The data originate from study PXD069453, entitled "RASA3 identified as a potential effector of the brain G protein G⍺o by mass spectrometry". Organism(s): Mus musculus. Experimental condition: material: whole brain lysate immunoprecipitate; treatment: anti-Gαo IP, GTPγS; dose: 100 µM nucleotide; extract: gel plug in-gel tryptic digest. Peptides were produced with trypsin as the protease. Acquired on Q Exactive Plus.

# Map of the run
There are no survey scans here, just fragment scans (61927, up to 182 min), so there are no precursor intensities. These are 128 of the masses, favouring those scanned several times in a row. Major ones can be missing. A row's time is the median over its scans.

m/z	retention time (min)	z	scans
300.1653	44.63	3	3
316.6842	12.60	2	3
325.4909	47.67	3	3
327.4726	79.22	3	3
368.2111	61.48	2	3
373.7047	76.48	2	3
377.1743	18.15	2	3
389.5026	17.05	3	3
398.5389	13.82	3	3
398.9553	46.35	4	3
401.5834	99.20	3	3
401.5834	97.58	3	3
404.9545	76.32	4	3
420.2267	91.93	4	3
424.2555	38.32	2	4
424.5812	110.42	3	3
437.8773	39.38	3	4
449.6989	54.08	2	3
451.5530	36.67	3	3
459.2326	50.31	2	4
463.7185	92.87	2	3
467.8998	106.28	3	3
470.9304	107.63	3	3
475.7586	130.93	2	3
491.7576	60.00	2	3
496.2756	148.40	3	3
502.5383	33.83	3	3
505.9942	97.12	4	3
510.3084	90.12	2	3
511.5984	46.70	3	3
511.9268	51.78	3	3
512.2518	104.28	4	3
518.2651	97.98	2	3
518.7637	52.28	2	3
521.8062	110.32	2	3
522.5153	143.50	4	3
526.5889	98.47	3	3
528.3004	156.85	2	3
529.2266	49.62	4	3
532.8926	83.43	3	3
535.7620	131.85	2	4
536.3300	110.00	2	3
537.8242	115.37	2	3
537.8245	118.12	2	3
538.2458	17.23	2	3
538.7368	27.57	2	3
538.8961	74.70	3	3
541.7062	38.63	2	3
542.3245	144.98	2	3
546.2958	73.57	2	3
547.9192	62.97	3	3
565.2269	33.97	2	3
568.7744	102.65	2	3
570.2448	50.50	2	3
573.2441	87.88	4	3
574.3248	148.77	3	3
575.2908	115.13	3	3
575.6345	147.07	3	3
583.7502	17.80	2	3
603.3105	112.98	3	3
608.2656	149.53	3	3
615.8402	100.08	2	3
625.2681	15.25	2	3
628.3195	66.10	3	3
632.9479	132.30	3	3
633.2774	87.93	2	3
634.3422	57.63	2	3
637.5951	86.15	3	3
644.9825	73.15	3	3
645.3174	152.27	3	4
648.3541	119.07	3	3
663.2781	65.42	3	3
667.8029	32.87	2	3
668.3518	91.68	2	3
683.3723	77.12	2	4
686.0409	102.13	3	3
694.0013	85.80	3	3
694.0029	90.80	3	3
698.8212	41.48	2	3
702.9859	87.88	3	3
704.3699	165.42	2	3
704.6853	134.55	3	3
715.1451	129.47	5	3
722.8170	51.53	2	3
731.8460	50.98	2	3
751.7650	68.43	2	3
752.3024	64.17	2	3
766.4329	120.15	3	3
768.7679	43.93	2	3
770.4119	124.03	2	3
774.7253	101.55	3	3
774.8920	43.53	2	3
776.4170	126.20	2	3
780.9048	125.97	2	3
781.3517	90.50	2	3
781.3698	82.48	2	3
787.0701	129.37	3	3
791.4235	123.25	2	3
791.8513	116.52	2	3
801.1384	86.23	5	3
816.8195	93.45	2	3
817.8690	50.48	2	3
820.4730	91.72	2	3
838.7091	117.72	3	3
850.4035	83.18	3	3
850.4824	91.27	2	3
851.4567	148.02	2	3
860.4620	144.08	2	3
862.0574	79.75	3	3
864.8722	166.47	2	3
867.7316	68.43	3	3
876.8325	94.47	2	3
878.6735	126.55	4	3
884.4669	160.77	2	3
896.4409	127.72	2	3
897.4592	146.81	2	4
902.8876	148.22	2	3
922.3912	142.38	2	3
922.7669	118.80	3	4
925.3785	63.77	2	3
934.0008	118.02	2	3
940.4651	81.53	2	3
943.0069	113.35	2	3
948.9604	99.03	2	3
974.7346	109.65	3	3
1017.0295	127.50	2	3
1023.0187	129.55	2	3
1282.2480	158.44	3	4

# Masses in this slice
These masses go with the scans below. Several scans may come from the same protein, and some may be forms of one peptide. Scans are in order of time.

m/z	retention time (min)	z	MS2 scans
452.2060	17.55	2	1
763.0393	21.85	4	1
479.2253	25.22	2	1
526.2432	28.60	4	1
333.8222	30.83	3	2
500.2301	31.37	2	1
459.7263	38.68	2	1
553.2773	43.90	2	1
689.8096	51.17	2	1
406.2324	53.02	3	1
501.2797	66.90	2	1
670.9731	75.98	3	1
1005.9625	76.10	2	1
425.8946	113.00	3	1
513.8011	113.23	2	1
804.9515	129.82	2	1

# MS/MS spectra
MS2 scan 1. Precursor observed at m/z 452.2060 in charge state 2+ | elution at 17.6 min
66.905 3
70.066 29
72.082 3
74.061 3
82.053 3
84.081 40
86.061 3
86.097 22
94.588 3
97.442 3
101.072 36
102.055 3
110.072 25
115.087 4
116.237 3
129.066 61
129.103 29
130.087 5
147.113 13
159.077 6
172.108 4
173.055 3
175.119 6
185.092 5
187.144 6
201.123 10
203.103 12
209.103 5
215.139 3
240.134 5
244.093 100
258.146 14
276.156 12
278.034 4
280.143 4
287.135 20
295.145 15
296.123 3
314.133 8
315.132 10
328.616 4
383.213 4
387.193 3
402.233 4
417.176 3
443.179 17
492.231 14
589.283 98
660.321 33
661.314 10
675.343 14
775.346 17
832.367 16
Assignments: 147.113: y1 +K; 276.156: y2 +E; 492.231: y4 +SE; 589.283: y5 +P; 295.145: y5²⁺; 660.321: y6 +A; 775.346: y7 +D; 832.367: y8 +G; 129.066: b2 +AG; 244.093: b3 +D; 315.132: b4 +A; 129.103: y1-H2O; 130.087: y1-NH3; 258.146: y2-H2O; 101.072: a2; 287.135: a4; 173.055: internal GD; 185.092: internal PS; 296.123: internal PSE-H2O; 314.133: internal PSE; 443.179: internal PSEE; 70.066: P immonium; 84.081: K-NH3 immonium; 102.055: E immonium
Proposed peptide: AGDAPSEEK
Reliability: 0.99

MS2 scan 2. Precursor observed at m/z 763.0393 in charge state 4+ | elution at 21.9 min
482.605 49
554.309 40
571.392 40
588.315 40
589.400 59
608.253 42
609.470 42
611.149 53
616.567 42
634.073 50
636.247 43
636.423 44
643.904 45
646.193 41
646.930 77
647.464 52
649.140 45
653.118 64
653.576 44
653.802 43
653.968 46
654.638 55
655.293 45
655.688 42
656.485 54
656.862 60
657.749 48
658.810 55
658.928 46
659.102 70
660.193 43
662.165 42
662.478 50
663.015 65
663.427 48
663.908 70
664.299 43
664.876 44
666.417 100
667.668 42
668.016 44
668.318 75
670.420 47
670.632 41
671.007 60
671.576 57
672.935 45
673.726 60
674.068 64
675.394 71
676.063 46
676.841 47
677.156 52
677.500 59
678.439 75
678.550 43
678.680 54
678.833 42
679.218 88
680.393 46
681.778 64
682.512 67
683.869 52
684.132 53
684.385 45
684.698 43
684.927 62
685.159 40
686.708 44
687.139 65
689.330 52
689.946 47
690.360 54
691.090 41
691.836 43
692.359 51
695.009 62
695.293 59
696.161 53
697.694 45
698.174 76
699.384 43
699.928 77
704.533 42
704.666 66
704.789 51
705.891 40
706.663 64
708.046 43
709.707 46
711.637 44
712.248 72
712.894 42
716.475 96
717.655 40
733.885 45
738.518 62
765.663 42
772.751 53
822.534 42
Assignments: no ion series assigned
Proposed peptide: none found

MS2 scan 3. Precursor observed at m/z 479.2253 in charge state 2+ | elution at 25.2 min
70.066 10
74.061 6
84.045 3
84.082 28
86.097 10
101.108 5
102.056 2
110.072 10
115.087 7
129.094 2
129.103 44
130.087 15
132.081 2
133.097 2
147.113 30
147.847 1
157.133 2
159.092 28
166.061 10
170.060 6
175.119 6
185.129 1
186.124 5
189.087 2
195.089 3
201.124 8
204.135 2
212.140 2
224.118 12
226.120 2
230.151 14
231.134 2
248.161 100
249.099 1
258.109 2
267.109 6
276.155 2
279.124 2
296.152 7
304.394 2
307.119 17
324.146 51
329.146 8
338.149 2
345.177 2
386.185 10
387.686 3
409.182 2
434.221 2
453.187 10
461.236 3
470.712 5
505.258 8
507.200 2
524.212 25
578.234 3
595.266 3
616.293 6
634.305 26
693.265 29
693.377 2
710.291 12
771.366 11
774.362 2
Assignments: 147.113: y1 +K; 248.161: y2 +T; 434.221: y4 +AD; 505.258: y5 +A; 634.305: y6 +E; 771.366: y7 +H; 386.185: y7²⁺; 324.146: b2 +WH; 453.187: b3 +E; 595.266: b5 +AA; 710.291: b6 +D; 129.103: y1-H2O; 130.087: y1-NH3; 230.151: y2-H2O; 231.134: y2-NH3; 345.177: y3-H2O; 616.293: y6-H2O; 296.152: a2; 470.712: precursor-NH3²⁺; 249.099: internal HE-H2O; 258.109: internal AAD; 267.109: internal HE; 338.149: internal HEA; 409.182: internal HEAA; 74.061: T immonium; 84.045: E-H2O immonium; 84.082: K-NH3 immonium; 101.108: K immonium; 102.056: E immonium; 110.072: H immonium; 159.092: W immonium
Proposed peptide: WHEAADTK
Reliability: 0.99

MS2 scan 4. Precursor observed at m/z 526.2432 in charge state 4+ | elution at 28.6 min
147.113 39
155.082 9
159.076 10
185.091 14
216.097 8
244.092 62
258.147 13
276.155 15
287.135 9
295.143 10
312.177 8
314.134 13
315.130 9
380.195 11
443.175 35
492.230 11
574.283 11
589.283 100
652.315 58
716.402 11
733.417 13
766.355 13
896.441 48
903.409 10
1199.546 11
Compared with scan 1, the neutral mass is about 1198.55 Da heavier. The peaks in common include that scan's b3, b4, y1, y2, y4, y5 and y5²⁺.
Assignments: 147.113: y1 +K; 276.155: y2 +E; 492.230: y4 +SE; 589.283: y5 +P; 295.143: y5²⁺; 903.409: y9; 244.092: b3 +AGD; 315.130: b4 +A; 1199.546: b12; 258.147: y2-H2O; 216.097: a3; 287.135: a4; 185.091: internal PS; 314.134: internal PSE; 443.175: internal PSEE
Proposed peptide: AGDAPSEEKKGEGDAAPSEEK
Reliability: 0.90

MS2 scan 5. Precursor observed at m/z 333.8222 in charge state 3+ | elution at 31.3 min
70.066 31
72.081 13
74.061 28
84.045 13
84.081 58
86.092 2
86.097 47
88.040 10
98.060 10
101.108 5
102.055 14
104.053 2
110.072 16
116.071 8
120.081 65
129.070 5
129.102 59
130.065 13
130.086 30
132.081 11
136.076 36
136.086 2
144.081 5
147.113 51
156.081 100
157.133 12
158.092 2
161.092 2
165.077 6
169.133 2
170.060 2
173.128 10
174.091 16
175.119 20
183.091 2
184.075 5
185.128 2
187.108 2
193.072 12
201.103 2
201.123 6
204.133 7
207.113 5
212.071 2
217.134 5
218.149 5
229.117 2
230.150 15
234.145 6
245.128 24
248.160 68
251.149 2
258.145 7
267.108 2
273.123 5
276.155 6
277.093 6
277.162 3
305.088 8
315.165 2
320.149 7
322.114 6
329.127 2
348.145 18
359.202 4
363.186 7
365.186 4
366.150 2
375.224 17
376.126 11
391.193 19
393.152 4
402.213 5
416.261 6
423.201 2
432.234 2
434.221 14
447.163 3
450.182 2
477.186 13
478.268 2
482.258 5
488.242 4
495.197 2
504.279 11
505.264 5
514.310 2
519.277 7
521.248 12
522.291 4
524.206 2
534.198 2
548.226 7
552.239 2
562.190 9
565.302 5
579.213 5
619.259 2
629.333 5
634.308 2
Against scan 3, this peptide measures about 42.01 Da heavier. The peaks in common include that scan's y1, y2, y4, y5 and y6. Moved by the same mass: scan 3's b2 to 366.150, b3 to 495.197.
Assignments: 147.113: y1 +K; 74.061: y1²⁺; 248.160: y2 +T; 363.186: y3 +D; 434.221: y4 +A; 505.264: y5 +A; 634.308: y6 +E; 366.150: b2 +[Acetyl]-WH; 495.197: b3 +E; 129.102: y1-H2O; 130.086: y1-NH3; 230.150: y2-H2O; 116.071: y2-NH3²⁺; 488.242: y5-NH3; 348.145: b2-H2O; 477.186: b3-H2O; 548.226: b4-H2O; 619.259: b5-H2O; 201.103: a1; 84.045: E-H2O immonium; 84.081: K-NH3 immonium; 88.040: D immonium; 101.108: K immonium; 102.055: E immonium; 110.072: H immonium
Proposed peptide: [Acetyl]-WHEAADTK
Reliability: 0.90

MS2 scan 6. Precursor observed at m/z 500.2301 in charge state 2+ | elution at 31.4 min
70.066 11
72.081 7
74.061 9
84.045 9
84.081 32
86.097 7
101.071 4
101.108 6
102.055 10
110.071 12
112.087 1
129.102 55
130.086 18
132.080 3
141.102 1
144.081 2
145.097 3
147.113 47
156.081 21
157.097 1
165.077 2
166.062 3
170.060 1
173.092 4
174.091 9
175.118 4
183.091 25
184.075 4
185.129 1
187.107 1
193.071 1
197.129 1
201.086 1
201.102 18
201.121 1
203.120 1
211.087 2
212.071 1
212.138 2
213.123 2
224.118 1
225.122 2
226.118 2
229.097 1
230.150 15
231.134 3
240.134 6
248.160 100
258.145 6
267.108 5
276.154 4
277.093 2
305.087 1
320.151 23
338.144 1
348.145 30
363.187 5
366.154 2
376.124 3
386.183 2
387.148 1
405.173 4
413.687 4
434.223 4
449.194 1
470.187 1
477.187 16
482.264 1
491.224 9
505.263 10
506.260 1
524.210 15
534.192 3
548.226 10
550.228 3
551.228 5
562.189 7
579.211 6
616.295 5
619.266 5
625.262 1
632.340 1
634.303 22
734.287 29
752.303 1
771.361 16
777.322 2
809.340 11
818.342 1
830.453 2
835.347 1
Same neutral mass as scan 5, in a different charge state and at about the same time. Shared peaks include that scan's b2, y1, y2, y3, y4, y5 and y6.
Assignments: 147.113: y1 +K; 248.160: y2 +T; 363.187: y3 +D; 434.223: y4 +A; 505.263: y5 +A; 634.303: y6 +E; 771.361: y7 +H; 386.183: y7²⁺; 229.097: b1 +[Acetyl]-W; 366.154: b2 +H; 752.303: b6; 129.102: y1-H2O; 130.086: y1-NH3; 230.150: y2-H2O; 231.134: y2-NH3; 616.295: y6-H2O; 348.145: b2-H2O; 477.187: b3-H2O; 548.226: b4-H2O; 619.266: b5-H2O; 734.287: b6-H2O; 201.102: a1; 491.224: precursor-H2O²⁺; 173.092: internal EA-CO; 201.086: internal EA; 267.108: internal HE; 338.144: internal HEA; 387.148: internal EAAD; 74.061: T immonium; 84.045: E-H2O immonium; 84.081: K-NH3 immonium; 101.108: K immonium; 102.055: E immonium; 110.071: H immonium
Proposed peptide: [Acetyl]-WHEAADTK
Reliability: 0.90

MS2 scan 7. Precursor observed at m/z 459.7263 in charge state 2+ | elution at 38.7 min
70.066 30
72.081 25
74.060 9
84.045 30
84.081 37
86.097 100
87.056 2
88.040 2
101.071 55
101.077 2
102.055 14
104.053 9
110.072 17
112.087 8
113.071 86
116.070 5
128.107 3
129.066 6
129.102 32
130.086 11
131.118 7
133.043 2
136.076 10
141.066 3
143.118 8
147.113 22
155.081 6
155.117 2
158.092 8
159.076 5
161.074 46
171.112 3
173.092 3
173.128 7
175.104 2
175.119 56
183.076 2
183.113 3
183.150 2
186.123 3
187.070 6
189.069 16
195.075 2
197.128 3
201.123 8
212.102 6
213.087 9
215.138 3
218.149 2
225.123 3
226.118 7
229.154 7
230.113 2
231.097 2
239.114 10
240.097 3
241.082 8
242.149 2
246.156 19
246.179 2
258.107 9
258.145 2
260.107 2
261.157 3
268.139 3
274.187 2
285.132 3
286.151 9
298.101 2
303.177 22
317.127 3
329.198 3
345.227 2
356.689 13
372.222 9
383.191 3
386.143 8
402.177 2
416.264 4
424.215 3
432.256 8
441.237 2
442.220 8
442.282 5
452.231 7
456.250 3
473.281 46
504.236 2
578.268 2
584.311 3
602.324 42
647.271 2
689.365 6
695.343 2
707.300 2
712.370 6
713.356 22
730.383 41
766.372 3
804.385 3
Assignments: 175.119: y1 +R; 303.177: y2 +Q; 416.264: y3 +L; 473.281: y4 +G; 602.324: y5 +E; 730.383: y6 +Q; 189.069: b2 +GM; 317.127: b3 +Q; 158.092: y1-NH3; 286.151: y2-NH3; 584.311: y5-H2O; 712.370: y6-H2O; 713.356: y6-NH3; 356.689: y6-H2O²⁺; 161.074: a2; 84.045: E-H2O immonium; 86.097: L/I immonium; 101.071: Q immonium; 102.055: E immonium; 104.053: M immonium; 112.087: R-NH3 immonium
Proposed peptide: GMQEGLQR
Reliability: 0.99

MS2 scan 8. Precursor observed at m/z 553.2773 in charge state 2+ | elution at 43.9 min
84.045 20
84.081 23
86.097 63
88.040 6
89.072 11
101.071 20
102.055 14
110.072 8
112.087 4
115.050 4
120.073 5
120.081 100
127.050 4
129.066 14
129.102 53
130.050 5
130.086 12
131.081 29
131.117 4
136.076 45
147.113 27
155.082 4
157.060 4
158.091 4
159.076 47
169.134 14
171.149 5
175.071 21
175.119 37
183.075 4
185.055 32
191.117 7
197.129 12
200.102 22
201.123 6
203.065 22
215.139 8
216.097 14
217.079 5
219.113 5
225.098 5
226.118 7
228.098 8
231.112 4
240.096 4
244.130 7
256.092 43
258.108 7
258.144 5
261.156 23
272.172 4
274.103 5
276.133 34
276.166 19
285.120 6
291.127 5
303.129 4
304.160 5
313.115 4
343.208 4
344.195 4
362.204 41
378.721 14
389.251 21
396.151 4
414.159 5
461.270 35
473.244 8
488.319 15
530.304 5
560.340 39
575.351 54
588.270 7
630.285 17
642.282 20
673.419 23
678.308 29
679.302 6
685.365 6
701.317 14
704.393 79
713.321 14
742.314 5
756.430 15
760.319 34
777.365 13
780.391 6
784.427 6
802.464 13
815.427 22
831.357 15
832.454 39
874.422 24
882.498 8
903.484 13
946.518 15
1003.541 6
Assignments: 175.119: y1 +R; 276.166: y2 +T; 389.251: y3 +I; 488.319: y4 +V; 575.351: y5 +S; 704.393: y6 +E; 832.454: y7 +Q; 903.484: y8 +A; 203.065: b2 +DS; 274.103: b3 +A; 158.091: y1-NH3; 815.427: y7-NH3; 185.055: b2-H2O; 256.092: b3-H2O; 88.040: a1; 175.071: a2; 84.045: E-H2O immonium; 86.097: L/I immonium; 101.071: Q immonium; 102.055: E immonium; 112.087: R-NH3 immonium
Proposed peptide: DSAQESVITR
Reliability: 0.99
Probably co-isolated: TGGSEIVVTNK, 2+, precursor 552.80. Ions: 147.113: y1; 159.076: b2; 216.097: b3; 261.156: y2; 303.129: b4; 362.204: y3; 461.270: y4; 560.340: y5; 673.419: y6; 802.464: y7; 946.518: y9; 1003.541: y10

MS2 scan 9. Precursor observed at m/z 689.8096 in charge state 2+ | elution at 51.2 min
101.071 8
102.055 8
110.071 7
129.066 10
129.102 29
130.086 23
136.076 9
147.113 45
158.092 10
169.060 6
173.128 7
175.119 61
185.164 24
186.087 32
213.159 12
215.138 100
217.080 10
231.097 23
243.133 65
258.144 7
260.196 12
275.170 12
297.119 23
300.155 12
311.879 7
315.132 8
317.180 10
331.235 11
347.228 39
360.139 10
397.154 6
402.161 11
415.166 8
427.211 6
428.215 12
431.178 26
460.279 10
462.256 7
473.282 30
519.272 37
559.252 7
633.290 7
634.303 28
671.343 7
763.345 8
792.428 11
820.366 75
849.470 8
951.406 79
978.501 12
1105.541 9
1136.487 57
Assignments: 147.113: y1 +K; 260.196: y2 +I; 347.228: y3 +S; 462.256: y4 +N[Deamidated]; 519.272: y5 +G; 634.303: y6 +D; 763.345: y7 +E; 820.366: y8 +G; 951.406: y9 +M; 1136.487: y11 +GQ; 243.133: b2 +LE; 300.155: b3 +G; 428.215: b4 +Q; 559.252: b5 +M; 129.102: y1-H2O; 130.086: y1-NH3; 215.138: a2; 158.092: internal GQ-CO; 186.087: internal GQ; 101.071: Q immonium; 102.055: E immonium
Proposed peptide: LEGQMGEDGN[Deamidated]SIK
Reliability: 0.99

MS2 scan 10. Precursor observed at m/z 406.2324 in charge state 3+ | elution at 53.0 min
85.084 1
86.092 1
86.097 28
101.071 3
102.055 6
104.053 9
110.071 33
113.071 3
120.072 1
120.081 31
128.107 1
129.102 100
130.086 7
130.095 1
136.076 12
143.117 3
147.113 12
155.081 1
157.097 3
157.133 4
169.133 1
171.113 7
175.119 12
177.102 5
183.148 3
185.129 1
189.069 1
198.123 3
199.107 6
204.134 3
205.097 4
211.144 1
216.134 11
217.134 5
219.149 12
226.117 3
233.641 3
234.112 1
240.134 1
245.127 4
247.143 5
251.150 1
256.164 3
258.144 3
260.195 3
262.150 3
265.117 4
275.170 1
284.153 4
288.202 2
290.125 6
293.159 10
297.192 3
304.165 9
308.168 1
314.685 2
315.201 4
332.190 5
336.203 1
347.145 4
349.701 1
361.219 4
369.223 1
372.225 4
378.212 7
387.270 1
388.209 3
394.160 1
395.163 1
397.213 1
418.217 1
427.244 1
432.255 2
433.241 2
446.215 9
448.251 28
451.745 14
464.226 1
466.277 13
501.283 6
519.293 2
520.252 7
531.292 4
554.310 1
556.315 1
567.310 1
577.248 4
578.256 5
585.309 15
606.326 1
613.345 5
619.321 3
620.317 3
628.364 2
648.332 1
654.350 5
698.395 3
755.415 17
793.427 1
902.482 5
Assignments: 175.119: y1 +R; 262.150: y2 +S; 361.219: y3 +V; 448.251: y4 +S; 585.309: y5 +H; 293.159: y5²⁺; 698.395: y6 +L; 349.701: y6²⁺; 755.415: y7 +G; 378.212: y7²⁺; 902.482: y8 +F; 451.745: y8²⁺; 501.283: y9²⁺ +V; 216.134: b2 +SK; 315.201: b3 +V; 519.293: b5 +FG; 245.127: y2-NH3; 284.153: y5-H2O²⁺; 556.315: y10-H2O²⁺; 198.123: b2-H2O; 199.107: b2-NH3; 297.192: b3-H2O; 143.117: internal GL-CO; 171.113: internal GL; 177.102: internal FG-CO; 205.097: internal FG; 219.149: internal VF-CO; 247.143: internal VF; 251.150: internal LH; 304.165: internal VFG; 86.097: L/I immonium; 110.071: H immonium; 120.081: F immonium
Proposed peptide: SKVFGLHSVSR
Reliability: 0.99

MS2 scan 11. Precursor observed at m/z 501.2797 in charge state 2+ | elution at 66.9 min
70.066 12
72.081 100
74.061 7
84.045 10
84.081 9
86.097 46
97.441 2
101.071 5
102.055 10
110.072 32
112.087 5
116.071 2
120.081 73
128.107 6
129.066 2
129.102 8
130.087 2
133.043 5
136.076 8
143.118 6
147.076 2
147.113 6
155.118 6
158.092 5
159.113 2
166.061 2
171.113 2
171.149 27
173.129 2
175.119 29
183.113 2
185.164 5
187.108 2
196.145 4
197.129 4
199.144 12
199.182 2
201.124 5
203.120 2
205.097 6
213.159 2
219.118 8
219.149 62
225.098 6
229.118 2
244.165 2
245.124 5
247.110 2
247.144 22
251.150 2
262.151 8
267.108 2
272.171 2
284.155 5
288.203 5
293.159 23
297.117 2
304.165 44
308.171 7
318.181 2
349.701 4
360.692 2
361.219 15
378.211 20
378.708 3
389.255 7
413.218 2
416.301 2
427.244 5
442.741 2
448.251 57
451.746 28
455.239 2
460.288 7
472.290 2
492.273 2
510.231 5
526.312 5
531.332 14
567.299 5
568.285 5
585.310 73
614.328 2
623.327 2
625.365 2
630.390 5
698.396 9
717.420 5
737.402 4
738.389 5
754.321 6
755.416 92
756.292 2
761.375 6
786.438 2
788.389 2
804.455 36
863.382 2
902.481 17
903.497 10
Compared with scan 10, this peptide measures about 215.13 Da lighter. Recurring here: scan 10's y5, y5²⁺, y6, y6²⁺, y7, y7²⁺, y8 and y8²⁺. Shifted by that mass: scan 10's b5 to 304.165 (b3 here).
Assignments: 175.119: y1 +R; 262.151: y2 +S; 361.219: y3 +V; 448.251: y4 +S; 585.310: y5 +H; 293.159: y5²⁺; 698.396: y6 +L; 349.701: y6²⁺; 755.416: y7 +G; 378.211: y7²⁺; 902.481: y8 +F; 451.746: y8²⁺; 247.144: b2 +VF; 304.165: b3 +G; 158.092: y1-NH3; 245.124: y2-NH3; 567.299: y5-H2O; 568.285: y5-NH3; 284.155: y5-H2O²⁺; 737.402: y7-H2O; 738.389: y7-NH3; 442.741: y8-H2O²⁺; 623.327: b6-H2O; 219.149: a2; 492.273: precursor-H2O²⁺; 143.118: internal GL-CO; 159.113: internal SV-CO; 171.113: internal GL; 187.108: internal SV; 205.097: internal FG; 225.098: internal HS; 251.150: internal LH; 308.171: internal GLH; 318.181: internal FGL; 455.239: internal FGLH; 72.081: V immonium; 86.097: L/I immonium; 110.072: H immonium; 112.087: R-NH3 immonium; 120.081: F immonium
Proposed peptide: VFGLHSVSR
Reliability: 0.99

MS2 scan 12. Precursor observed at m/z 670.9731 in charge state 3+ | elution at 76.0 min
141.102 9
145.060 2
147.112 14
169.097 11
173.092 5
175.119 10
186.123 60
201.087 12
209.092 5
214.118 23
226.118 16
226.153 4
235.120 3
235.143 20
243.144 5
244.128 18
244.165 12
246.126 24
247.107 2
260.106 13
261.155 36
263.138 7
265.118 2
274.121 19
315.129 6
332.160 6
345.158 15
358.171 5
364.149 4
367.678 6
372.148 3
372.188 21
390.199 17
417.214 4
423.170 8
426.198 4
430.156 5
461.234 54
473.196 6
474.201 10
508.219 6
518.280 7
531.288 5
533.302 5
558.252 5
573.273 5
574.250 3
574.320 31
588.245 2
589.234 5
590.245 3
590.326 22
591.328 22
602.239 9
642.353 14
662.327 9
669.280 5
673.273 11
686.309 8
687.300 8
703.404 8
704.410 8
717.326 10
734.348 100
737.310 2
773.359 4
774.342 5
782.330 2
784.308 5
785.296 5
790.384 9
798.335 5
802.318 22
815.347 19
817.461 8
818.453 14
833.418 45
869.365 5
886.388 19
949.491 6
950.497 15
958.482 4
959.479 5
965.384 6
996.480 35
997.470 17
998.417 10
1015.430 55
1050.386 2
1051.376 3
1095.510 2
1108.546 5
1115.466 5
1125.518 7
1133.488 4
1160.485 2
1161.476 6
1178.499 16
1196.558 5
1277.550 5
Assignments: 147.112: y1 +K; 261.155: y2 +N; 390.199: y3 +E; 461.234: y4 +A; 574.320: y5 +I; 734.348: y6 +C[Carbamidomethyl]; 367.678: y6²⁺; 833.418: y7 +V; 417.214: y7²⁺; 996.480: y8 +Y; 1125.518: y9 +E; 1196.558: y10 +A; 214.118: b2 +NV; 686.309: b6; 815.347: b7 +E; 886.388: b8 +A; 1015.430: b9 +E; 508.219: b9²⁺; 1178.499: b10 +Y; 1277.550: b11 +V; 243.144: y2-H2O; 244.128: y2-NH3; 372.188: y3-H2O; 717.326: y6-NH3; 669.280: b6-NH3; 869.365: b8-NH3; 1160.485: b10-H2O; 1161.476: b10-NH3; 186.123: a2; 173.092: internal EA-CO; 201.087: internal EA; 235.143: internal YV-CO; 246.126: internal C[Carbamidomethyl]I-CO; 260.106: internal VC[Carbamidomethyl]; 263.138: internal YV; 274.121: internal C[Carbamidomethyl]I; 315.129: internal AEN; 345.158: internal C[Carbamidomethyl]IA; 358.171: internal DKN; 364.149: internal AEY; 423.170: internal YVC[Carbamidomethyl]; 430.156: internal NDEA; 473.196: internal DKND; 474.201: internal C[Carbamidomethyl]IAE
Proposed peptide: NVDKNDEAEYVC[Carbamidomethyl]IAENK
Reliability: 0.99

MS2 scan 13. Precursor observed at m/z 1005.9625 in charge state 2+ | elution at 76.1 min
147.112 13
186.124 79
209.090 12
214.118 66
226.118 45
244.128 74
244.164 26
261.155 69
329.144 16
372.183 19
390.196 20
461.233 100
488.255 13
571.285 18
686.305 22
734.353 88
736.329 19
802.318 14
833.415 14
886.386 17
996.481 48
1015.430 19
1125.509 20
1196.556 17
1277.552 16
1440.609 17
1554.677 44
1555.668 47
The same neutral mass as scan 12, in a different charge state and at about the same time. Shared peaks include scan 12's y2, y3, y4, y6, y7, y8, y9 and y10.
Assignments: 147.112: y1 +K; 261.155: y2 +N; 390.196: y3 +E; 461.233: y4 +A; 734.353: y6 +C[Carbamidomethyl]I; 833.415: y7 +V; 996.481: y8 +Y; 1125.509: y9 +E; 1196.556: y10 +A; 1440.609: y12 +DE; 1554.677: y13 +N; 214.118: b2 +NV; 329.144: b3 +D; 571.285: b5 +KN; 686.305: b6 +D; 886.386: b8 +EA; 1015.430: b9 +E; 1277.552: b11 +YV; 244.128: y2-NH3; 372.183: y3-H2O; 186.124: a2; 1555.668: y13 13C
Proposed peptide: NVDKNDEAEYVC[Carbamidomethyl]IAENK
Reliability: 0.90

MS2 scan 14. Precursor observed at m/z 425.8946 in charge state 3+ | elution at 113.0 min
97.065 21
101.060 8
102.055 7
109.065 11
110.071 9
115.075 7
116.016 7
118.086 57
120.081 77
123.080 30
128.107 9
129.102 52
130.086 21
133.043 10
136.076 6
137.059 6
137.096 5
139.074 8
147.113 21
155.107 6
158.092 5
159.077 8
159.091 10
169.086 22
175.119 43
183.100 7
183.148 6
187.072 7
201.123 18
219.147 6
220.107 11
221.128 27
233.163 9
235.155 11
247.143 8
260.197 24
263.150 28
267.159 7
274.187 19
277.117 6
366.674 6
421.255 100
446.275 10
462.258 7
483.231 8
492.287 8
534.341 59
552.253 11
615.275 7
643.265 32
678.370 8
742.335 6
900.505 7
Assignments: 175.119: y1 +R; 274.187: y2 +V; 421.255: y3 +F; 534.341: y4 +I; 263.150: b2 +[Delta:H(2)C(2)]-VH; 483.231: b4 +YG; 643.265: b5 +C[Carbamidomethyl]; 742.335: b6 +V; 158.092: y1-NH3; 235.155: a2; 615.275: a5; 219.147: internal FV-CO; 247.143: internal FV; 110.071: H immonium; 120.081: F immonium; 133.043: C(cam) immonium; 136.076: Y immonium
Proposed peptide: [Delta:H(2)C(2)]-VHYGC[Carbamidomethyl]VIFVR
Reliability: 0.85
Next best: something else (prob. 0.15)

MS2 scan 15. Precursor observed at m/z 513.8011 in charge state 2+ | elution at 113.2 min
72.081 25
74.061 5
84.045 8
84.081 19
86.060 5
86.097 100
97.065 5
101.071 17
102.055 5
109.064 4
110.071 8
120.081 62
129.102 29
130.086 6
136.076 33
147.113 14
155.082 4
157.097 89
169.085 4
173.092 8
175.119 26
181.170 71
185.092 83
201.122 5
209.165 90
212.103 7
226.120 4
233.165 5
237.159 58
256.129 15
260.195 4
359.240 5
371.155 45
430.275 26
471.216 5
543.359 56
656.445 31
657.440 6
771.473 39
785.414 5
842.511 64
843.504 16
Assignments: 175.119: y1 +R; 359.240: y3 +LA; 430.275: y4 +A; 543.359: y5 +I; 656.445: y6 +I; 771.473: y7 +D; 842.511: y8 +A; 185.092: b2 +[Delta:H(2)C(2)]-SA; 256.129: b3 +A; 371.155: b4 +D; 86.060: a1; 157.097: a2; 86.097: L/I immonium
Proposed peptide: [Delta:H(2)C(2)]-SAADIIALAR
Reliability: 0.80
Next best: something else (prob. 0.20)

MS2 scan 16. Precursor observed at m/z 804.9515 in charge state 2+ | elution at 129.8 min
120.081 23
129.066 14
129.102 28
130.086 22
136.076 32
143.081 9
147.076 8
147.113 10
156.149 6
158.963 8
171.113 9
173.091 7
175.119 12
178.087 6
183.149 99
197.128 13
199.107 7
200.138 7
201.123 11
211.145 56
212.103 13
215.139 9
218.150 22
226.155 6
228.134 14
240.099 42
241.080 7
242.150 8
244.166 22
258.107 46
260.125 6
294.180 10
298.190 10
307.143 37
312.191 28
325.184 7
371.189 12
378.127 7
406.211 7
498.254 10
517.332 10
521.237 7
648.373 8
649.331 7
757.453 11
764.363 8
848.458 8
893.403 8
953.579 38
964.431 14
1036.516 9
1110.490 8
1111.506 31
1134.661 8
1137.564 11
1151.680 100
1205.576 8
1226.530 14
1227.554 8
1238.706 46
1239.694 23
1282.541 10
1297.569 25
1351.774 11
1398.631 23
Assignments: 175.119: y1 +R; 757.453: y6; 953.579: y8 +PV; 1151.680: y10 +PT; 1238.706: y11 +S; 1351.774: y12 +L; 258.107: b2 +EQ; 371.189: b3 +L; 1134.661: y10-NH3; 240.099: b2-H2O; 241.080: b2-NH3
Proposed peptide: EQLSPTPVLLEINR
Reliability: 0.90

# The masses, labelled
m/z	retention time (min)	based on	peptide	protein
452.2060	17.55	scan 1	AGDAPSEEK	Gap43
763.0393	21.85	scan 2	unlabelled	-
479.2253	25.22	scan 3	WHEAADTK	Crmp1
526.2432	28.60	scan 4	AGDAPSEEKKGEGDAAPSEEK	Gap43
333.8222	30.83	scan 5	[Acetyl]-WHEAADTK	Crmp1
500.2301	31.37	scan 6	[Acetyl]-WHEAADTK	Crmp1
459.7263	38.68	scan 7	GMQEGLQR	Ttc7b
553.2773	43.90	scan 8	DSAQESVITR	Rabgap1l
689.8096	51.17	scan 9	LEGQMGEDGN[Deamidated]SIK	Ncam1
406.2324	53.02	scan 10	SKVFGLHSVSR	Crmp1
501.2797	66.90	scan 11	VFGLHSVSR	Crmp1
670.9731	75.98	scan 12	NVDKNDEAEYVC[Carbamidomethyl]IAENK	Ncam1
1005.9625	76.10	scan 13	NVDKNDEAEYVC[Carbamidomethyl]IAENK	Ncam1
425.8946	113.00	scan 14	[Delta:H(2)C(2)]-VHYGC[Carbamidomethyl]VIFVR	Slc17a7 (or a close relative)
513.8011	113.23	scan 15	[Delta:H(2)C(2)]-SAADIIALAR (uncertain)	Crmp1, if the peptide is right
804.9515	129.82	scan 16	EQLSPTPVLLEINR	Astn2

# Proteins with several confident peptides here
- Scans 1 and 4: 2 peptides of Neuromodulin (Gap43, P06837). These scans cover residues 105-125 of its 227 residues.
- Scans 3, 5, 6, 10 and 11: 3 peptides of Dihydropyrimidinase-related protein 1 (Crmp1, P97427). These scans cover residues 123-130 and 486-496 of its 572 residues. Scan 15 may belong here too.
- Scans 9, 12 and 13: 2 peptides of Neural cell adhesion molecule 1 (Ncam1, P13595). These scans cover residues 277-293 and 607-619 of its 1115 residues.